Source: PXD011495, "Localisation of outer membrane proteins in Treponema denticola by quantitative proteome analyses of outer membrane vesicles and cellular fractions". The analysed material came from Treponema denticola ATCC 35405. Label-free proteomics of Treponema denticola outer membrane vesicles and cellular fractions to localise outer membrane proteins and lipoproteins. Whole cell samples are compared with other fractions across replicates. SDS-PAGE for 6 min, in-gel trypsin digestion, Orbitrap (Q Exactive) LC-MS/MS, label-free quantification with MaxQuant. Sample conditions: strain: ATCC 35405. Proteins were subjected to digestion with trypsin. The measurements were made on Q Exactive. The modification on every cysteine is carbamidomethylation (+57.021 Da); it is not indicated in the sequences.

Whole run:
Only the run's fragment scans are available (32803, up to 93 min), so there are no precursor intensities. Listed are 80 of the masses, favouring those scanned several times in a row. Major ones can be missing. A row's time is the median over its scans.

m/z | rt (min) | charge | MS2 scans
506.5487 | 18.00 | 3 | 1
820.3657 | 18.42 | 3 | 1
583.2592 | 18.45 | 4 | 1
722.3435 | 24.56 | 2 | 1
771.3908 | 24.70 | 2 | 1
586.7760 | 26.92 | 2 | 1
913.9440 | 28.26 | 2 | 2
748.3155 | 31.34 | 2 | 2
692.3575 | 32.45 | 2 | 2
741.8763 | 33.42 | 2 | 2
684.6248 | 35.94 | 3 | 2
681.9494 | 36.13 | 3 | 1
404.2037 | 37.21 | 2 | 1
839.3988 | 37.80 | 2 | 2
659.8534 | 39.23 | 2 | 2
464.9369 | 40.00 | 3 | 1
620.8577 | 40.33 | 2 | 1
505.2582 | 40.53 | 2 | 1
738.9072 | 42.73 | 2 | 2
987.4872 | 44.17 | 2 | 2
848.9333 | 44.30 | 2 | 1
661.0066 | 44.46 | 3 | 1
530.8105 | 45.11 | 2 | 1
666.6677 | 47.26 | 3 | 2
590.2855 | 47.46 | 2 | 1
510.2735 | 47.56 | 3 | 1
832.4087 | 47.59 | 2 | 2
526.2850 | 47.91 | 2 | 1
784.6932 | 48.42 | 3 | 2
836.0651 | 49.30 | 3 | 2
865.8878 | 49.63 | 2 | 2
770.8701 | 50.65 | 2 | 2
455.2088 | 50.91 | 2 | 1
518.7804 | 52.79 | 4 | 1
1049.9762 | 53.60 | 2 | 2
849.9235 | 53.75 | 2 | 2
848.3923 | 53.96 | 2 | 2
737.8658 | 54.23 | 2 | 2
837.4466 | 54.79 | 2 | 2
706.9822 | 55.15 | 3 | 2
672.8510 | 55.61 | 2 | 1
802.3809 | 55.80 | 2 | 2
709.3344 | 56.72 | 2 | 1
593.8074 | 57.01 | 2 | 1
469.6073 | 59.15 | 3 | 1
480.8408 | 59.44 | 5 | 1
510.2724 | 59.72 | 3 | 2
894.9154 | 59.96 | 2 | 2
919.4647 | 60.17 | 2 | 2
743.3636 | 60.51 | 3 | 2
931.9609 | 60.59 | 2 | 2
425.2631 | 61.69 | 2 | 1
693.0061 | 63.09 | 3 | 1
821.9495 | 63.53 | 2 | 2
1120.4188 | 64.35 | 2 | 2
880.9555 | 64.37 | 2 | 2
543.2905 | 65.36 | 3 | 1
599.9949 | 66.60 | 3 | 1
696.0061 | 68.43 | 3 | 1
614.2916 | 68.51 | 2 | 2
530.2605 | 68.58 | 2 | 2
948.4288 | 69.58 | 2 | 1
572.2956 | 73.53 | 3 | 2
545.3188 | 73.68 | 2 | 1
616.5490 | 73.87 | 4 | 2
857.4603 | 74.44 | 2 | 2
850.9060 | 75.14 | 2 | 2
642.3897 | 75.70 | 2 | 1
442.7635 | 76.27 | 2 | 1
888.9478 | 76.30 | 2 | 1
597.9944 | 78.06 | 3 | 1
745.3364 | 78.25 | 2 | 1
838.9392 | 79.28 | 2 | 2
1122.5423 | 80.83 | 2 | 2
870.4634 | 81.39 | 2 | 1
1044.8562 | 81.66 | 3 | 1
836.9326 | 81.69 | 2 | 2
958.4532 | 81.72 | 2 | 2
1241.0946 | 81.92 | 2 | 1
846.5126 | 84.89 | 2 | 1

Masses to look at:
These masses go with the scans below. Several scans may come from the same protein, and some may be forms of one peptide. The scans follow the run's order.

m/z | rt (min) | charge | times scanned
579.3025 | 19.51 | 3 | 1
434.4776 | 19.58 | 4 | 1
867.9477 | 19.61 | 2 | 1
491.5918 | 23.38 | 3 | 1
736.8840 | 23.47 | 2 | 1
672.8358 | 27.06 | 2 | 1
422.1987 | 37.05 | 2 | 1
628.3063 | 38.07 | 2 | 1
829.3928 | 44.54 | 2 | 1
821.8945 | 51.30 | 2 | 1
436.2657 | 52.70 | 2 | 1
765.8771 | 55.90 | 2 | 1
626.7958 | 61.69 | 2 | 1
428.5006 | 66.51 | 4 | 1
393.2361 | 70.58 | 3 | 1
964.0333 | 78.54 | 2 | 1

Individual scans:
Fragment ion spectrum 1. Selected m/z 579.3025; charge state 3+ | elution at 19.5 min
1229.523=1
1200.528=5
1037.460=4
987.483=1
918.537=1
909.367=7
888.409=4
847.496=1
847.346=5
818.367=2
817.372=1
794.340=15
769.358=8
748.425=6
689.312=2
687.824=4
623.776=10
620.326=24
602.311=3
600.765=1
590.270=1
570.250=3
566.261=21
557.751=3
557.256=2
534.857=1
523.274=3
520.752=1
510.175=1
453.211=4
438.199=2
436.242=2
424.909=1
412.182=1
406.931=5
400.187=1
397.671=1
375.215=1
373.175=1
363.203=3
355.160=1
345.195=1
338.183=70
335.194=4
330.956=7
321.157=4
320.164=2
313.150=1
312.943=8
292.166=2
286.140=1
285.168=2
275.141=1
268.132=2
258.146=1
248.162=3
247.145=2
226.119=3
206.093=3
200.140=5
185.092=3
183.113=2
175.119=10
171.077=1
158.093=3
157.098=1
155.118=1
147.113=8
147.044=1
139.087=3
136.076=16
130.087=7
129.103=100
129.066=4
Sequence: AGSDKETQAVKPSTSTK picked at isotope +1
Est. probability: 99%
Annotation: b2+ at 129.066, y1-H2O+ at 129.103, y1-NH3+ at 130.087, y1+ at 147.113, y2+ at 248.162, y3+ at 335.194, b8-H2O++ at 400.187, y4+ at 436.242, y5+ at 523.274, b6-H2O+ at 570.250, y6-H2O+ at 602.311, y6+ at 620.326, b7+ at 689.312, y7+ at 748.425, b8+ at 817.372, y8+ at 847.496, b9+ at 888.409, y9+ at 918.537, b10+ at 987.483

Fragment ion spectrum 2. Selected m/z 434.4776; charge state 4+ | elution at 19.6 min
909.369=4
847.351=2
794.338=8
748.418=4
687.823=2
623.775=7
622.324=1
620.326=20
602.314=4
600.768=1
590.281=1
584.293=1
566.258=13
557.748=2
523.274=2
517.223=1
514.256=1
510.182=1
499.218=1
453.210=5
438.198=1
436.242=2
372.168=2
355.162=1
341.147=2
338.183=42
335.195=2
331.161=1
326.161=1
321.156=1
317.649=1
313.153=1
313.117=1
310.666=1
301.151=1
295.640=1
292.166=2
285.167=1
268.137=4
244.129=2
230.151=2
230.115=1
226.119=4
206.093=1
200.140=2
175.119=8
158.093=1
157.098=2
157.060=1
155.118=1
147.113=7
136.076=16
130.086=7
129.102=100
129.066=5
Sequence: AGSDKETQAVKPSTSTK
Est. probability: 99%
Annotation: b2+ at 129.066, y1-H2O+ at 129.102, y1-NH3+ at 130.086, y1+ at 147.113, b5++ at 230.115, y2-H2O+ at 230.151, y6++ at 310.666, b4-H2O+ at 313.117, y3+ at 335.195, y4+ at 436.242, y5+ at 523.274, y6-H2O+ at 602.314, y6+ at 620.326, y7+ at 748.418

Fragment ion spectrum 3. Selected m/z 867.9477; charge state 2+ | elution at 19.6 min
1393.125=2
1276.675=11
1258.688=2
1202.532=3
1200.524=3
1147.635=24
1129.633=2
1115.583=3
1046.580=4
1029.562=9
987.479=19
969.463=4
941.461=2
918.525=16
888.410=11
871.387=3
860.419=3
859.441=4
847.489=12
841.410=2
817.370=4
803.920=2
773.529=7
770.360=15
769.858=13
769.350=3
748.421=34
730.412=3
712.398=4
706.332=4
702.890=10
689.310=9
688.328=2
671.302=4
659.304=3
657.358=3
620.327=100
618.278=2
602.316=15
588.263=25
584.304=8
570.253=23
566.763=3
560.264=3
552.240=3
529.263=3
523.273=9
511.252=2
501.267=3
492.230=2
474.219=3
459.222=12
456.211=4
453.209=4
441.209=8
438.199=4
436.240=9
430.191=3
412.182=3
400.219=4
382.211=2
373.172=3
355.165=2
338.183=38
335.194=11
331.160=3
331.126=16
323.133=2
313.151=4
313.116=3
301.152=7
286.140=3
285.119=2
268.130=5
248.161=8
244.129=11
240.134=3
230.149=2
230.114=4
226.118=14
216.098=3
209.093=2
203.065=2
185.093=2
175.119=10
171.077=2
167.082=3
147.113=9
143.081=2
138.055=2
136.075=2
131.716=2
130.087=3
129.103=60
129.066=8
The same neutral mass as scan 2, in a different charge state and at about the same time. Recurring here: scan 2's b2+, y1+, y3+, y4+, y5+, y6+ and y7+.
Sequence: AGSDKETQAVKPSTSTK
Est. probability: 99%
Annotation: b2+ at 129.066, y1-H2O+ at 129.103, y1-NH3+ at 130.087, y1+ at 147.113, int(PS-H2O) at 167.082, int(PS) at 185.093, int(SD) at 203.065, b3+ at 216.098, int(TQ) at 230.114, y2-H2O+ at 230.149, int(DK) at 244.129, y2+ at 248.161, int(PST-H2O) at 268.130, int(PST) at 286.140, int(TQA) at 301.152, b4-H2O+ at 313.116, int(SDK-H2O) at 313.151, b4+ at 331.126, int(SDK) at 331.160, y3+ at 335.194, int(DKE) at 373.172, int(TQAV) at 400.219, int(ETQA) at 430.191, y4+ at 436.240, b5-H2O+ at 441.209, b5+ at 459.222, int(DKET) at 474.219, y5+ at 523.273, a6+ at 560.264, b6-H2O+ at 570.253, b6+ at 588.263, y6-H2O+ at 602.316, y6+ at 620.327, b7-H2O+ at 671.302, b7+ at 689.310, y13++ at 702.890, y7-H2O+ at 730.412, y7+ at 748.421, y15++ at 803.920, b8+ at 817.370, y8+ at 847.489, precursor-NH3++ at 859.441, b9-NH3+ at 871.387, b9+ at 888.410, y9+ at 918.525, b10-H2O+ at 969.463, b10+ at 987.479, y10-NH3+ at 1029.562, y10+ at 1046.580, b11+ at 1115.583, y11-H2O+ at 1129.633, y11+ at 1147.635, y12+ at 1276.675

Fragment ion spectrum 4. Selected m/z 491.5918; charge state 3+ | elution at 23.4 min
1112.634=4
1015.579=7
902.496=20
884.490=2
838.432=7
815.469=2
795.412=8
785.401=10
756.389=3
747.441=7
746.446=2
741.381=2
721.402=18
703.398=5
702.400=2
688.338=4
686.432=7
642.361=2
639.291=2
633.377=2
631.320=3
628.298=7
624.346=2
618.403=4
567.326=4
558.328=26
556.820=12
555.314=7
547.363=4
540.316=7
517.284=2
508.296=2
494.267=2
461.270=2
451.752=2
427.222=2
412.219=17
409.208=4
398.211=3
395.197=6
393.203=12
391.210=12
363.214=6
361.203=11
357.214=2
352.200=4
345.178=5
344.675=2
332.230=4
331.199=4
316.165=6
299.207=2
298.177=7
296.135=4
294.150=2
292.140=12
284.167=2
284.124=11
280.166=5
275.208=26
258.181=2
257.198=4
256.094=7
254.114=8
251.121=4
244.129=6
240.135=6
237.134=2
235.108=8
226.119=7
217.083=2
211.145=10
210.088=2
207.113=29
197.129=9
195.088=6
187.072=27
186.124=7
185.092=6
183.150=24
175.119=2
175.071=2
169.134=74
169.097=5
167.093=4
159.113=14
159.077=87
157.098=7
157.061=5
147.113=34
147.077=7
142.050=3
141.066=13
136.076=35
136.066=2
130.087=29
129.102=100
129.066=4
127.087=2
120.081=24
Sequence: DASSPLSEKPADKK
Est. probability: 99%
Annotation: y1-H2O+ at 129.102, y1-NH3+ at 130.087, y1+ at 147.113, a2+ at 159.077, b2+ at 187.072, b3-H2O+ at 256.094, y2-H2O+ at 257.198, y2-NH3+ at 258.181, y2+ at 275.208, int(SPL-H2O) at 280.166, int(PAD) at 284.124, int(SPL) at 298.177, int(SEK) at 345.178, int(KPAD) at 412.219, int(PLSE) at 427.222, y8++ at 451.752, y4+ at 461.270, y9++ at 508.296, y5-H2O+ at 540.316, int(PLSEK) at 555.314, y10++ at 556.820, y5+ at 558.328, y7+ at 815.469, y8-H2O+ at 884.490, y8+ at 902.496, y9+ at 1015.579, y10+ at 1112.634

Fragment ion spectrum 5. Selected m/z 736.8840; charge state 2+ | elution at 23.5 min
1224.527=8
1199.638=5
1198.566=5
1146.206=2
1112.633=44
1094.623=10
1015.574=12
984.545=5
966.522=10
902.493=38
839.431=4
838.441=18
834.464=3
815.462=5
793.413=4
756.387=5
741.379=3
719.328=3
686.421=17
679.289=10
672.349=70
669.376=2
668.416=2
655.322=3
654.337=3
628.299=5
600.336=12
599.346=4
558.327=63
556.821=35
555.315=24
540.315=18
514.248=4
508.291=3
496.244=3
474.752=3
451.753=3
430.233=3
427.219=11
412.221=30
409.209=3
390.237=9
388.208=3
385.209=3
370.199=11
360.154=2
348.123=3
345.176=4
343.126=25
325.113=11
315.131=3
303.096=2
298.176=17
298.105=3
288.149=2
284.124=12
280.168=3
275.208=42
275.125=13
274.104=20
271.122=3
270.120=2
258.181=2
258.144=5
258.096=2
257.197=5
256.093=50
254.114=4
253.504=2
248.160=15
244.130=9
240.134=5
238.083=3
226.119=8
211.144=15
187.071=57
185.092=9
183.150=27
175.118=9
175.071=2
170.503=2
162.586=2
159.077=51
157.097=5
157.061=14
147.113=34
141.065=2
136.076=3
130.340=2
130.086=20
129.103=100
The same neutral mass as scan 4, at another charge and at about the same time. The peaks in common include scan 4's y5+, y7+, y8+, y8++, y9+, y9++, y10+ and y10++.
Sequence: DASSPLSEKPADKK
Est. probability: 99%
Annotation: y1-H2O+ at 129.103, y1-NH3+ at 130.086, y1+ at 147.113, int(SS-H2O) at 157.061, int(SP-CO) at 157.097, a2+ at 159.077, int(SS) at 175.071, int(PL-CO) at 183.150, int(SP) at 185.092, b2+ at 187.071, int(PL) at 211.144, int(EK-H2O) at 240.134, int(DK) at 244.130, b3-H2O+ at 256.093, y2-H2O+ at 257.197, int(EK) at 258.144, y2-NH3+ at 258.181, b3+ at 274.104, y2+ at 275.208, int(SPL-H2O) at 280.168, int(PAD) at 284.124, int(SPL) at 298.176, b4-H2O+ at 343.126, int(SEK) at 345.176, int(SSPL) at 385.209, y3+ at 390.237, int(KPAD) at 412.221, int(PLSE) at 427.219, y8++ at 451.753, y9++ at 508.291, y5-H2O+ at 540.315, int(PLSEK) at 555.315, y10++ at 556.821, y5+ at 558.327, y11++ at 600.336, b13-NH3++ at 655.322, y6-H2O+ at 668.416, y6+ at 686.421, y7+ at 815.462, y8+ at 902.493, y9+ at 1015.574, y10-H2O+ at 1094.623, y10+ at 1112.633, b12+ at 1198.566

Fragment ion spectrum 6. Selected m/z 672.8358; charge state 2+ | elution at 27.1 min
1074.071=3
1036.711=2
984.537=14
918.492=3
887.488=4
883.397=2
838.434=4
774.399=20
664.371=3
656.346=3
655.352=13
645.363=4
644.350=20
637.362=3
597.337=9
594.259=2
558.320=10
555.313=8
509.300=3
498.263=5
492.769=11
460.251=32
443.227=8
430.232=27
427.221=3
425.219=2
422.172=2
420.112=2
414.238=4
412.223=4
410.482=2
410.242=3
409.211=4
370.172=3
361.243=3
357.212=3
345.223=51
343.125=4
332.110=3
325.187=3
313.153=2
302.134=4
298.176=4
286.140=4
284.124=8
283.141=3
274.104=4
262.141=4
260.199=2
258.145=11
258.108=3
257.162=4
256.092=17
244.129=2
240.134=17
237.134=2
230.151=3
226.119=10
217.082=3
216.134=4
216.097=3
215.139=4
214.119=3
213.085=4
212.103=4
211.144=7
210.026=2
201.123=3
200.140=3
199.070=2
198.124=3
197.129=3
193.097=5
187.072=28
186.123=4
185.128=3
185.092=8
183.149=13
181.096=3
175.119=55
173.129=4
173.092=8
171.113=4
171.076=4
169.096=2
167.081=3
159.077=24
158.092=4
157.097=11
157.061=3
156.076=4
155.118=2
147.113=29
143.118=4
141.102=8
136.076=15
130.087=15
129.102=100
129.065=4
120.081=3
Compared with scan 5, the neutral mass is about 128.10 Da lighter. Shared peaks include scan 5's b2+, b3+ and y1+. Moved by the same mass: that scan's y3+ to 262.141 (y2+ here), y5+ to 430.232 (y4+ here), y6+ to 558.320 (y5+ here), y8+ to 774.399 (y7+ here), y9+ to 887.488 (y8+ here).
Sequence: DASSPLSEKPADK
Est. probability: 99%
Annotation: y1-H2O+ at 129.102, y1-NH3+ at 130.087, y1+ at 147.113, a2+ at 159.077, b2+ at 187.072, y2-H2O+ at 244.129, b3-H2O+ at 256.092, y2+ at 262.141, b3+ at 274.104, int(PAD) at 284.124, int(SPL) at 298.176, b4-H2O+ at 343.125, y4-H2O+ at 412.223, int(PLSE) at 427.221, y4+ at 430.232, y9++ at 492.769, int(PLSEK) at 555.313, y5+ at 558.320, y7+ at 774.399, y8+ at 887.488, y9+ at 984.537

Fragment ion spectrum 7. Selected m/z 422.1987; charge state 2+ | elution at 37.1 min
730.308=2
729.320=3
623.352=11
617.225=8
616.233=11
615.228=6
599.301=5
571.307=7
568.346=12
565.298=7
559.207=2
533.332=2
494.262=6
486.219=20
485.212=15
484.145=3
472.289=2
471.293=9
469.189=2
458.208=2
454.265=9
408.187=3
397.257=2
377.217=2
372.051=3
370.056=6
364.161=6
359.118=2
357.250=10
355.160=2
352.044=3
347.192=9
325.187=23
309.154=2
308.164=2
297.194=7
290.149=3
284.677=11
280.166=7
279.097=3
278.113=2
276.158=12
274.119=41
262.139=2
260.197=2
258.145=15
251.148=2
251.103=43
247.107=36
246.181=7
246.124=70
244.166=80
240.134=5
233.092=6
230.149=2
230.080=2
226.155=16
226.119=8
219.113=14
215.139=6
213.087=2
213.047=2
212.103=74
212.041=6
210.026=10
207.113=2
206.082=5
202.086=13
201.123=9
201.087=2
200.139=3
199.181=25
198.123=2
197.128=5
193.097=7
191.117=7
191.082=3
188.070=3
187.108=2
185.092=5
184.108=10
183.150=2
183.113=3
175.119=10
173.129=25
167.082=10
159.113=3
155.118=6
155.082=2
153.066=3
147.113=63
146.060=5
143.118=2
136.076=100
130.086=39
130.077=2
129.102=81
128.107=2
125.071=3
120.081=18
Sequence: DYAFAEK
Est. probability: 80%
Annotation: F immonium at 120.081, y1-H2O+ at 129.102, y1-NH3+ at 130.086, Y immonium at 136.076, y1+ at 147.113, a2+ at 251.103, y2-H2O+ at 258.145, y2+ at 276.158, b2+ at 279.097, int(AFA) at 290.149, y3+ at 347.192, y4+ at 494.262, y5+ at 565.298

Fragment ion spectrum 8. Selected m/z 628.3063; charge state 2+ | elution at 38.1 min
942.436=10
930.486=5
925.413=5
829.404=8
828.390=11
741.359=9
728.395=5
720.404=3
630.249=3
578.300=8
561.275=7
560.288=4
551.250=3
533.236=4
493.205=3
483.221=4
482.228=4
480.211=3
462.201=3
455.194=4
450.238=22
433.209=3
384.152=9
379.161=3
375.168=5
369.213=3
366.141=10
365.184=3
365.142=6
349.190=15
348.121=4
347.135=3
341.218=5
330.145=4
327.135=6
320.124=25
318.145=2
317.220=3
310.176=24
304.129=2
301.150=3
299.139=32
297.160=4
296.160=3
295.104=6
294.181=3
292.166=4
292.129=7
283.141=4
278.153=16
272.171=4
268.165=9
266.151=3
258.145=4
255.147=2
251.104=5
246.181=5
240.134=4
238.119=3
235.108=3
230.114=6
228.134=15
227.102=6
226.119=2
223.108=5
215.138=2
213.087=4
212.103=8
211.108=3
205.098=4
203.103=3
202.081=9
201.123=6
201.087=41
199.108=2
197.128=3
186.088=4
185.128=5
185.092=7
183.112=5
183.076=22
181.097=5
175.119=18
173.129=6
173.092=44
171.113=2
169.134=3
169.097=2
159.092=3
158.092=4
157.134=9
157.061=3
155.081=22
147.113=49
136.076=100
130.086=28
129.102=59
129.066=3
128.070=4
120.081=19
Sequence: EAINSYQTAMK
Est. probability: 99%
Annotation: y1-H2O+ at 129.102, y1-NH3+ at 130.086, Y immonium at 136.076, y1+ at 147.113, int(AI-CO) at 157.134, a2+ at 173.092, b2-H2O+ at 183.076, int(AI) at 185.128, b2+ at 201.087, int(NS) at 202.081, int(QT-H2O) at 212.103, int(SY-CO) at 223.108, int(IN) at 228.134, int(QT) at 230.114, int(SY) at 251.104, y2+ at 278.153, int(QTA-H2O) at 283.141, int(YQ) at 292.129, b3-H2O+ at 296.160, int(QTA) at 301.150, y3+ at 349.190, int(SYQ) at 379.161, y4-NH3+ at 433.209, y4+ at 450.238, int(SYQT) at 480.211, int(NSYQ) at 493.205, y5-H2O+ at 560.288, y5-NH3+ at 561.275, y5+ at 578.300, y6+ at 741.359, y7+ at 828.390, y8-NH3+ at 925.413, y8+ at 942.436

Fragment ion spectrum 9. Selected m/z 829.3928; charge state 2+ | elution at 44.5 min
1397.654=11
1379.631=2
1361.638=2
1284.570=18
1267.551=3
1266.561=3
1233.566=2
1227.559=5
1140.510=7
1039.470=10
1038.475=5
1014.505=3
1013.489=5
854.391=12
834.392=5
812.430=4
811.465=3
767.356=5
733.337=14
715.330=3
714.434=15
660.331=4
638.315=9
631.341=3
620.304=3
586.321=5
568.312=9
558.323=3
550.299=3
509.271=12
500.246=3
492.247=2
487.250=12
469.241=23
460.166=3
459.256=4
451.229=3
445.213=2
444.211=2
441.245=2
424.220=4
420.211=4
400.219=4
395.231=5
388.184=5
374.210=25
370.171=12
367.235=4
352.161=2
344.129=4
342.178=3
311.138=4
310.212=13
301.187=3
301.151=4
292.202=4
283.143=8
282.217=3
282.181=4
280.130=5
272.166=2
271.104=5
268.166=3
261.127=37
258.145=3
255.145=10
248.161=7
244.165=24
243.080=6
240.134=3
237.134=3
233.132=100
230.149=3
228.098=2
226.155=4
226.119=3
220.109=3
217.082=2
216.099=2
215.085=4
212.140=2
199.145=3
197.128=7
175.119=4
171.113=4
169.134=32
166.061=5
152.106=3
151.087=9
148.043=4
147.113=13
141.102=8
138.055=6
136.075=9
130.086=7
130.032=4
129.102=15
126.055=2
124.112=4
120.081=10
Sequence: M(ox)IIGSTGQSEENFTK
Est. probability: 99%
Annotation: F immonium at 120.081, y1-H2O+ at 129.102, y1-NH3+ at 130.086, y1+ at 147.113, int(IG) at 171.113, b2-CH4SO+ at 197.128, int(QS) at 216.099, int(SE) at 217.082, y2-H2O+ at 230.149, a2+ at 233.132, int(IGS-H2O) at 240.134, y2+ at 248.161, int(IGS) at 258.145, b2+ at 261.127, b3-CH4SO+ at 310.212, b4-CH4SO+ at 367.235, b3+ at 374.210, y3+ at 395.231, int(SEEN) at 460.166, y4-NH3+ at 492.247, y4+ at 509.271, y5-H2O+ at 620.304, y5+ at 638.315, y6+ at 767.356, y7+ at 854.391, y9+ at 1039.470, y10+ at 1140.510, y11+ at 1227.559, y12-H2O+ at 1266.561, y12-NH3+ at 1267.551, y12+ at 1284.570, y13-H2O+ at 1379.631, y13+ at 1397.654

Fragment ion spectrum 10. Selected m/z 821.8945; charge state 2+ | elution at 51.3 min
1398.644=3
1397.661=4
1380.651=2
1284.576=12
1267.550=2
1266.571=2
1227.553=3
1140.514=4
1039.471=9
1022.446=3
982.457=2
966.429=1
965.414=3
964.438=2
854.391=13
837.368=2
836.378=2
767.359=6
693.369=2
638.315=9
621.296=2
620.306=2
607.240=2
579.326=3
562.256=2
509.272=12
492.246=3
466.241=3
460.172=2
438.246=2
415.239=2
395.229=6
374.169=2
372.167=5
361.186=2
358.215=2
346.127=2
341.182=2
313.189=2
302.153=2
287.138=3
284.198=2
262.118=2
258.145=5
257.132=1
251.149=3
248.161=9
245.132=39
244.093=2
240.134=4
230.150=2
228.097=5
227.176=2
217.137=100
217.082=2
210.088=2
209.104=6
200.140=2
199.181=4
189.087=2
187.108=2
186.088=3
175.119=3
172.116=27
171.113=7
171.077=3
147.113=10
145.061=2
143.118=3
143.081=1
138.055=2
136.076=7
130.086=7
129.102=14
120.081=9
Sequence: MIIGSTGQSEENFTK picked at isotope +1
Est. probability: 99%
Annotation: F immonium at 120.081, y1-H2O+ at 129.102, y1-NH3+ at 130.086, int(IG-CO) at 143.118, int(GS) at 145.061, y1+ at 147.113, int(ST-H2O) at 171.077, int(IG) at 171.113, int(GQ) at 186.088, int(ST) at 189.087, int(II-CO) at 199.181, int(SE) at 217.082, a2+ at 217.137, int(II) at 227.176, y2-H2O+ at 230.150, int(IGS-H2O) at 240.134, int(EN) at 244.093, b2+ at 245.132, y2+ at 248.161, int(IGS) at 258.145, int(NF) at 262.118, int(IIG) at 284.198, int(TGQ) at 287.138, int(SEE) at 346.127, b3+ at 358.215, int(STGQ) at 374.169, y3+ at 395.229, b4+ at 415.239, int(SEEN) at 460.172, y4-NH3+ at 492.246, y4+ at 509.272, y10-NH3++ at 562.256, y5-H2O+ at 620.306, y5-NH3+ at 621.296, y5+ at 638.315, y6+ at 767.359, y7-H2O+ at 836.378, y7-NH3+ at 837.368, y7+ at 854.391, y8-H2O+ at 964.438, y8-NH3+ at 965.414, y8+ at 982.457, y9-NH3+ at 1022.446, y9+ at 1039.471, y10+ at 1140.514, y11+ at 1227.553, y12-H2O+ at 1266.571, y12-NH3+ at 1267.550, y12+ at 1284.576, y13+ at 1397.661

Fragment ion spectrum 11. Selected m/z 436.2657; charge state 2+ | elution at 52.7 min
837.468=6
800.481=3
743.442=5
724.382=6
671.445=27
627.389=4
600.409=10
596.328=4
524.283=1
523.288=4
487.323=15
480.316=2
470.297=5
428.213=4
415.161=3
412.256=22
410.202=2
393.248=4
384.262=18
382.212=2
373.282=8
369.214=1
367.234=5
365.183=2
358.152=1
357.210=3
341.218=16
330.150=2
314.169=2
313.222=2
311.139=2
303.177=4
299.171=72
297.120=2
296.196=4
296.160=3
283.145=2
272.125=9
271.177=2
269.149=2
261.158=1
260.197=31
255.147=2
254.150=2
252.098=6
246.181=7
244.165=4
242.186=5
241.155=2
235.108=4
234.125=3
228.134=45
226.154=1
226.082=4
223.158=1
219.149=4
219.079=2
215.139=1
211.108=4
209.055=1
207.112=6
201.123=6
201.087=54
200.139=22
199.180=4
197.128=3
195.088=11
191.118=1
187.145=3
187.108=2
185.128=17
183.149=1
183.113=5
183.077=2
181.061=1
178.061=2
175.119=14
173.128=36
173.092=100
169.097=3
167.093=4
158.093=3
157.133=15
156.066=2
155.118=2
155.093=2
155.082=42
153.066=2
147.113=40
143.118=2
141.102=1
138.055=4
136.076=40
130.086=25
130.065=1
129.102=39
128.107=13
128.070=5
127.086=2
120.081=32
Sequence: AEALNILK
Est. probability: 99%
Annotation: y1-H2O+ at 129.102, y1-NH3+ at 130.086, y1+ at 147.113, a2+ at 173.092, b2-H2O+ at 183.077, b2+ at 201.087, y2-H2O+ at 242.186, y4++ at 244.165, y2+ at 260.197, b3+ at 272.125, int(EAL-H2O) at 296.160, int(ALN) at 299.171, int(EAL) at 314.169, int(LNI) at 341.218, y3+ at 373.282, int(ALNI) at 412.256, int(EALN) at 428.213, y4-NH3+ at 470.297, y4+ at 487.323, y5+ at 600.409, y6+ at 671.445, y7+ at 800.481

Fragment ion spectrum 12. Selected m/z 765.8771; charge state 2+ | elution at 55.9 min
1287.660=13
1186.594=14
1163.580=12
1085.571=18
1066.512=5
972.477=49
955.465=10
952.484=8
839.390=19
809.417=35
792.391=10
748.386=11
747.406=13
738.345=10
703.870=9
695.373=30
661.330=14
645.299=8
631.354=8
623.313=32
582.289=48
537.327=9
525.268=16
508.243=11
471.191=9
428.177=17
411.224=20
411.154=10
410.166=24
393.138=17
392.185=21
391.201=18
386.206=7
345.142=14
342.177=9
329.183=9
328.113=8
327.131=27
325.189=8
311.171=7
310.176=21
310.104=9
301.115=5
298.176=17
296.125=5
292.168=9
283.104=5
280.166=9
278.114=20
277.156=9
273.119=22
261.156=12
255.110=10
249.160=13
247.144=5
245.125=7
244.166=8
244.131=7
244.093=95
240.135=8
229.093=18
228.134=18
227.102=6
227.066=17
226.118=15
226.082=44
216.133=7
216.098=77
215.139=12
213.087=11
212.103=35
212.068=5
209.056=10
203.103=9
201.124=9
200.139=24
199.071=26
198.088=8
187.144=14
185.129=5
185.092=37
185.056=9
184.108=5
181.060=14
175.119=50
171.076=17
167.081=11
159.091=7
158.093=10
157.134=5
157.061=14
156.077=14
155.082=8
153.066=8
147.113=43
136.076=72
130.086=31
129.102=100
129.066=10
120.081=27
Sequence: NETTLYNLGNTYK
Est. probability: 99%
Annotation: y1-H2O+ at 129.102, y1-NH3+ at 130.086, Y immonium at 136.076, y1+ at 147.113, int(TT-H2O) at 185.092, int(TL-CO) at 187.144, int(NL-CO) at 200.139, int(TT) at 203.103, int(TL) at 215.139, a2+ at 216.098, b2-H2O+ at 226.082, b2-NH3+ at 227.066, int(NL) at 228.134, b2+ at 244.093, int(LY-CO) at 249.160, int(GNT-H2O) at 255.110, int(GNT) at 273.119, int(LY) at 277.156, int(YN) at 278.114, y2-H2O+ at 292.168, y2+ at 310.176, b3-H2O+ at 327.131, b3-NH3+ at 328.113, b3+ at 345.142, int(LGNT) at 386.206, int(LYN) at 391.201, y3+ at 411.224, b4-H2O+ at 428.177, y4-NH3+ at 508.243, y4+ at 525.268, y5+ at 582.289, y6+ at 695.373, y7-NH3+ at 792.391, y7+ at 809.417, y8+ at 972.477, y9+ at 1085.571, y11+ at 1287.660

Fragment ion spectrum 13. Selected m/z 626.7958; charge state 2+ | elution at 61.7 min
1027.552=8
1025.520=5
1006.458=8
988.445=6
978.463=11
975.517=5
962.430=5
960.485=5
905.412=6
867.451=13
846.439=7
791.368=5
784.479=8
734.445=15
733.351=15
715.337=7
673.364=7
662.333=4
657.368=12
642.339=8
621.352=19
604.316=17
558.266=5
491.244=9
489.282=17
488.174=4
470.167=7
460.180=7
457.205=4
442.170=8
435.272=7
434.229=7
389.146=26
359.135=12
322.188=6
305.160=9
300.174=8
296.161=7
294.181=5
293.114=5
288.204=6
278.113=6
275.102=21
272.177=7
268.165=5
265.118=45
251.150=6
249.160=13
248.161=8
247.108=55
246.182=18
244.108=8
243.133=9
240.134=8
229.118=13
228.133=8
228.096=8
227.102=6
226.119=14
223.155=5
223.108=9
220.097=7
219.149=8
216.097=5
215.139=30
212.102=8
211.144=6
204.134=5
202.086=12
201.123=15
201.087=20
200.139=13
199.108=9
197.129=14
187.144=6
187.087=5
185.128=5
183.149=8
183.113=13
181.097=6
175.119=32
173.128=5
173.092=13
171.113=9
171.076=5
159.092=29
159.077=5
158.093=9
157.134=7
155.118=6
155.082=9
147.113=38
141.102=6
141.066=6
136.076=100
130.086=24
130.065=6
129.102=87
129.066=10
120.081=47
Sequence: EYNLEDGWVK
Est. probability: 99%
Annotation: y1-H2O+ at 129.102, y1-NH3+ at 130.086, Y immonium at 136.076, y1+ at 147.113, W immonium at 159.092, y2+ at 246.182, a2+ at 265.118, b2-H2O+ at 275.102, b2+ at 293.114, int(DGW) at 359.135, b3-H2O+ at 389.146, y4+ at 489.282, y5+ at 604.316, y6-H2O+ at 715.337, y6+ at 733.351, y7+ at 846.439, y8+ at 960.485

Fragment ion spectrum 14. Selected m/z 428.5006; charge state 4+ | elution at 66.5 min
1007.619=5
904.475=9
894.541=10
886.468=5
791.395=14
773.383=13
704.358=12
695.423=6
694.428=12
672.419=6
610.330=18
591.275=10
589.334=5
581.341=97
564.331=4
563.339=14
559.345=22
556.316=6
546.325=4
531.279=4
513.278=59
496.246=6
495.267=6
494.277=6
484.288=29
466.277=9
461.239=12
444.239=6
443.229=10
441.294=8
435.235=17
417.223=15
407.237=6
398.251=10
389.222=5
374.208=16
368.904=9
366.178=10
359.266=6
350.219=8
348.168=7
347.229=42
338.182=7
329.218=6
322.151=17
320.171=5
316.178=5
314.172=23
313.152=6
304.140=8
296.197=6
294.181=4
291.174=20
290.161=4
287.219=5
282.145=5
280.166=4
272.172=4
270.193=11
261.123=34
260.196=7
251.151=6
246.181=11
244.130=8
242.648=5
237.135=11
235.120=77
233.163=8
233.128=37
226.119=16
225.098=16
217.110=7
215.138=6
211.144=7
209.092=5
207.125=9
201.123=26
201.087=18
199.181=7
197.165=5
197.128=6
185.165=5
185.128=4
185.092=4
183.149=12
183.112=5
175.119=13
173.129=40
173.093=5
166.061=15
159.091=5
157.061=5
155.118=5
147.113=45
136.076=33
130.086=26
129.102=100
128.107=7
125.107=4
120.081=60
Sequence: LSDKPYLSLLPHSLK
Est. probability: 99%
Annotation: y1-H2O+ at 129.102, y1-NH3+ at 130.086, Y immonium at 136.076, y1+ at 147.113, a2+ at 173.129, b2-H2O+ at 183.112, b2+ at 201.123, y4++ at 242.648, y2+ at 260.196, y5++ at 291.174, int(PHS-H2O) at 304.140, int(HSL-H2O) at 320.171, int(PHS) at 322.151, y3-H2O+ at 329.218, int(HSL) at 338.182, y3+ at 347.229, int(PYL) at 374.208, int(LPHS) at 435.235, int(PYLS) at 461.239, y4-H2O+ at 466.277, y4+ at 484.288, y5+ at 581.341, y6+ at 694.428, b6+ at 704.358, b8-H2O+ at 886.468, y8+ at 894.541, b8+ at 904.475, y9+ at 1007.619

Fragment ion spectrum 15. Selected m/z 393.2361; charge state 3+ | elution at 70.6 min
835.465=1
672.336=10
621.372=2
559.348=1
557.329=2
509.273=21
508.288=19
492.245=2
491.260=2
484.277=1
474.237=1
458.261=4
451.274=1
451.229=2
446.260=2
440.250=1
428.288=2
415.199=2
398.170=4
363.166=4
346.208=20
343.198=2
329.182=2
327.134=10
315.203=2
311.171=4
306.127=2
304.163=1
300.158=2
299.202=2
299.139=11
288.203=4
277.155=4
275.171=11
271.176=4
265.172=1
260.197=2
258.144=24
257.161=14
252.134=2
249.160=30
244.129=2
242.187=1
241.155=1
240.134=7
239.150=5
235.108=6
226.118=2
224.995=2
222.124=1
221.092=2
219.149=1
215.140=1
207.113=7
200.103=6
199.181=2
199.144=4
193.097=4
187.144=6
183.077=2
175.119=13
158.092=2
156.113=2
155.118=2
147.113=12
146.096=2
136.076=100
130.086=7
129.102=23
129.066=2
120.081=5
Sequence: TLKDVLGYLR
Est. probability: 99%
Annotation: Y immonium at 136.076, y1-NH3+ at 158.092, y1+ at 175.119, a2+ at 187.144, b2+ at 215.140, y2-NH3+ at 271.176, y2+ at 288.203, int(KDV) at 343.198, b4-H2O+ at 440.250, b4+ at 458.261, y4-NH3+ at 491.260, y4+ at 508.288, b5+ at 557.329, y5+ at 621.372, y7+ at 835.465

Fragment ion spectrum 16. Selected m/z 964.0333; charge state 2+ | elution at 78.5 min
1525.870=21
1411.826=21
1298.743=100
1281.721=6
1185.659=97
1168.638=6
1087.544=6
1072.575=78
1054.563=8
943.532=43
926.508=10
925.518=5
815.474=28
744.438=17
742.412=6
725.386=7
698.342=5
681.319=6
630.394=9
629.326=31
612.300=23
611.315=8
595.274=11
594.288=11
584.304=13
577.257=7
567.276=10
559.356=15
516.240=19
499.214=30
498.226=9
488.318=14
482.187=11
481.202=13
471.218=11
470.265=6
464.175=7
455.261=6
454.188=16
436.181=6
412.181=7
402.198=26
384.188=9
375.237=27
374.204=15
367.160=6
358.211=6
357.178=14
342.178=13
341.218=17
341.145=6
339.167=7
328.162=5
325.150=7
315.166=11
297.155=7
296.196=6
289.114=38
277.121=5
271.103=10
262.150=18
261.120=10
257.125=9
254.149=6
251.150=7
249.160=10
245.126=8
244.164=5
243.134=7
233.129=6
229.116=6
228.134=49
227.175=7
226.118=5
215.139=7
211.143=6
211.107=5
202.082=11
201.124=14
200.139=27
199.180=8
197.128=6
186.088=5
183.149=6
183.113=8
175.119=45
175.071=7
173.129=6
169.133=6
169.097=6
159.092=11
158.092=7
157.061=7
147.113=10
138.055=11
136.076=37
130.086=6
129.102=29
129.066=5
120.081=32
Sequence: SSNLNIIIEQANAAILSR
Est. probability: 99%
Annotation: b2-H2O+ at 157.061, y1-NH3+ at 158.092, int(LS-CO) at 173.129, b2+ at 175.071, y1+ at 175.119, int(LS-H2O) at 183.113, int(AN) at 186.088, int(II-CO) at 199.180, int(NL-CO) at 200.139, int(LS) at 201.124, int(SN) at 202.082, int(IE-CO) at 215.139, int(II) at 227.175, int(NL) at 228.134, int(IE) at 243.134, y2-NH3+ at 245.126, int(ANA) at 257.125, a3+ at 261.120, y2+ at 262.150, b3-H2O+ at 271.103, b3+ at 289.114, int(SNL-H2O) at 297.155, int(SNL) at 315.166, int(ANAA) at 328.162, int(LNI) at 341.218, int(NLN) at 342.178, y3-NH3+ at 358.211, a4+ at 374.204, y3+ at 375.237, b4-H2O+ at 384.188, b4+ at 402.198, int(NLNI) at 455.261, y4+ at 488.318, b5-H2O+ at 498.226, b5-NH3+ at 499.214, b5+ at 516.240, y5+ at 559.356, b6-H2O+ at 611.315, b6-NH3+ at 612.300, b6+ at 629.326, y6+ at 630.394, b7-NH3+ at 725.386, b7+ at 742.412, y7+ at 744.438, y8+ at 815.474, y9-H2O+ at 925.518, y9-NH3+ at 926.508, y9+ at 943.532, y10-H2O+ at 1054.563, y10+ at 1072.575, y11-NH3+ at 1168.638, y11+ at 1185.659, y12-NH3+ at 1281.721, y12+ at 1298.743, y13+ at 1411.826, y14+ at 1525.870

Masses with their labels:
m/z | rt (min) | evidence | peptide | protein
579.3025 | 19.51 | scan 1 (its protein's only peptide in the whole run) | AGSDKETQAVKPSTSTK picked at isotope +1 | LysM domain/M23/M37 peptidase domain protein (Q73N59) (rests on one peptide)
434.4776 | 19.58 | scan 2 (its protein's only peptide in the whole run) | AGSDKETQAVKPSTSTK | LysM domain/M23/M37 peptidase domain protein (Q73N59) (rests on one peptide)
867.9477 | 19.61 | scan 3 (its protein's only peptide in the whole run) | AGSDKETQAVKPSTSTK | LysM domain/M23/M37 peptidase domain protein (Q73N59) (rests on one peptide)
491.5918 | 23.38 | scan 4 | DASSPLSEKPADKK | TPR domain protein (Q73QJ6)
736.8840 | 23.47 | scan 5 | DASSPLSEKPADKK | TPR domain protein (Q73QJ6)
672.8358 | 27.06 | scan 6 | DASSPLSEKPADK | TPR domain protein (Q73QJ6)
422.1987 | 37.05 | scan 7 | DYAFAEK (uncertain) | TPR domain protein (Q73QJ6), if the peptide is right
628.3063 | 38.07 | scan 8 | EAINSYQTAMK | TPR domain protein (Q73QJ6)
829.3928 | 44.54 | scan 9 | M(ox)IIGSTGQSEENFTK | TPR domain protein (Q73QJ6)
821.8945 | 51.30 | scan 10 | MIIGSTGQSEENFTK picked at isotope +1 | TPR domain protein (Q73QJ6)
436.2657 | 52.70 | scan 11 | AEALNILK | Oligopeptide/dipeptide ABC transporter, ATP-binding protein (Q73N83)
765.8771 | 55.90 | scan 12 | NETTLYNLGNTYK | TPR domain protein (Q73QJ6)
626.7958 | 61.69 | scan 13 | EYNLEDGWVK | Oligopeptide/dipeptide ABC transporter, ATP-binding protein (Q73N83)
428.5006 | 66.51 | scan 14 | LSDKPYLSLLPHSLK | TPR domain protein (Q73QJ6)
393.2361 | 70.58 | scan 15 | TLKDVLGYLR | TPR domain protein (Q73QJ6)
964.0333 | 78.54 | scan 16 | SSNLNIIIEQANAAILSR | TPR domain protein (Q73QJ6)

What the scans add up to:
- Scans 4, 5, 6, 8, 9, 10, 12, 14, 15 and 16: 8 peptides of TPR domain protein (TDE_0447, Q73QJ6). These scans cover residues 2-19, 110-122, 197-207, 238-252, 751-764, 855-869 and 956-965 of its 992 residues. Scan 7 may belong here too.
- Scans 11 and 13: 2 peptides of Oligopeptide/dipeptide ABC transporter, ATP-binding protein (TDE_1272, Q73N83). These scans cover residues 130-137 and 305-314 of its 328 residues.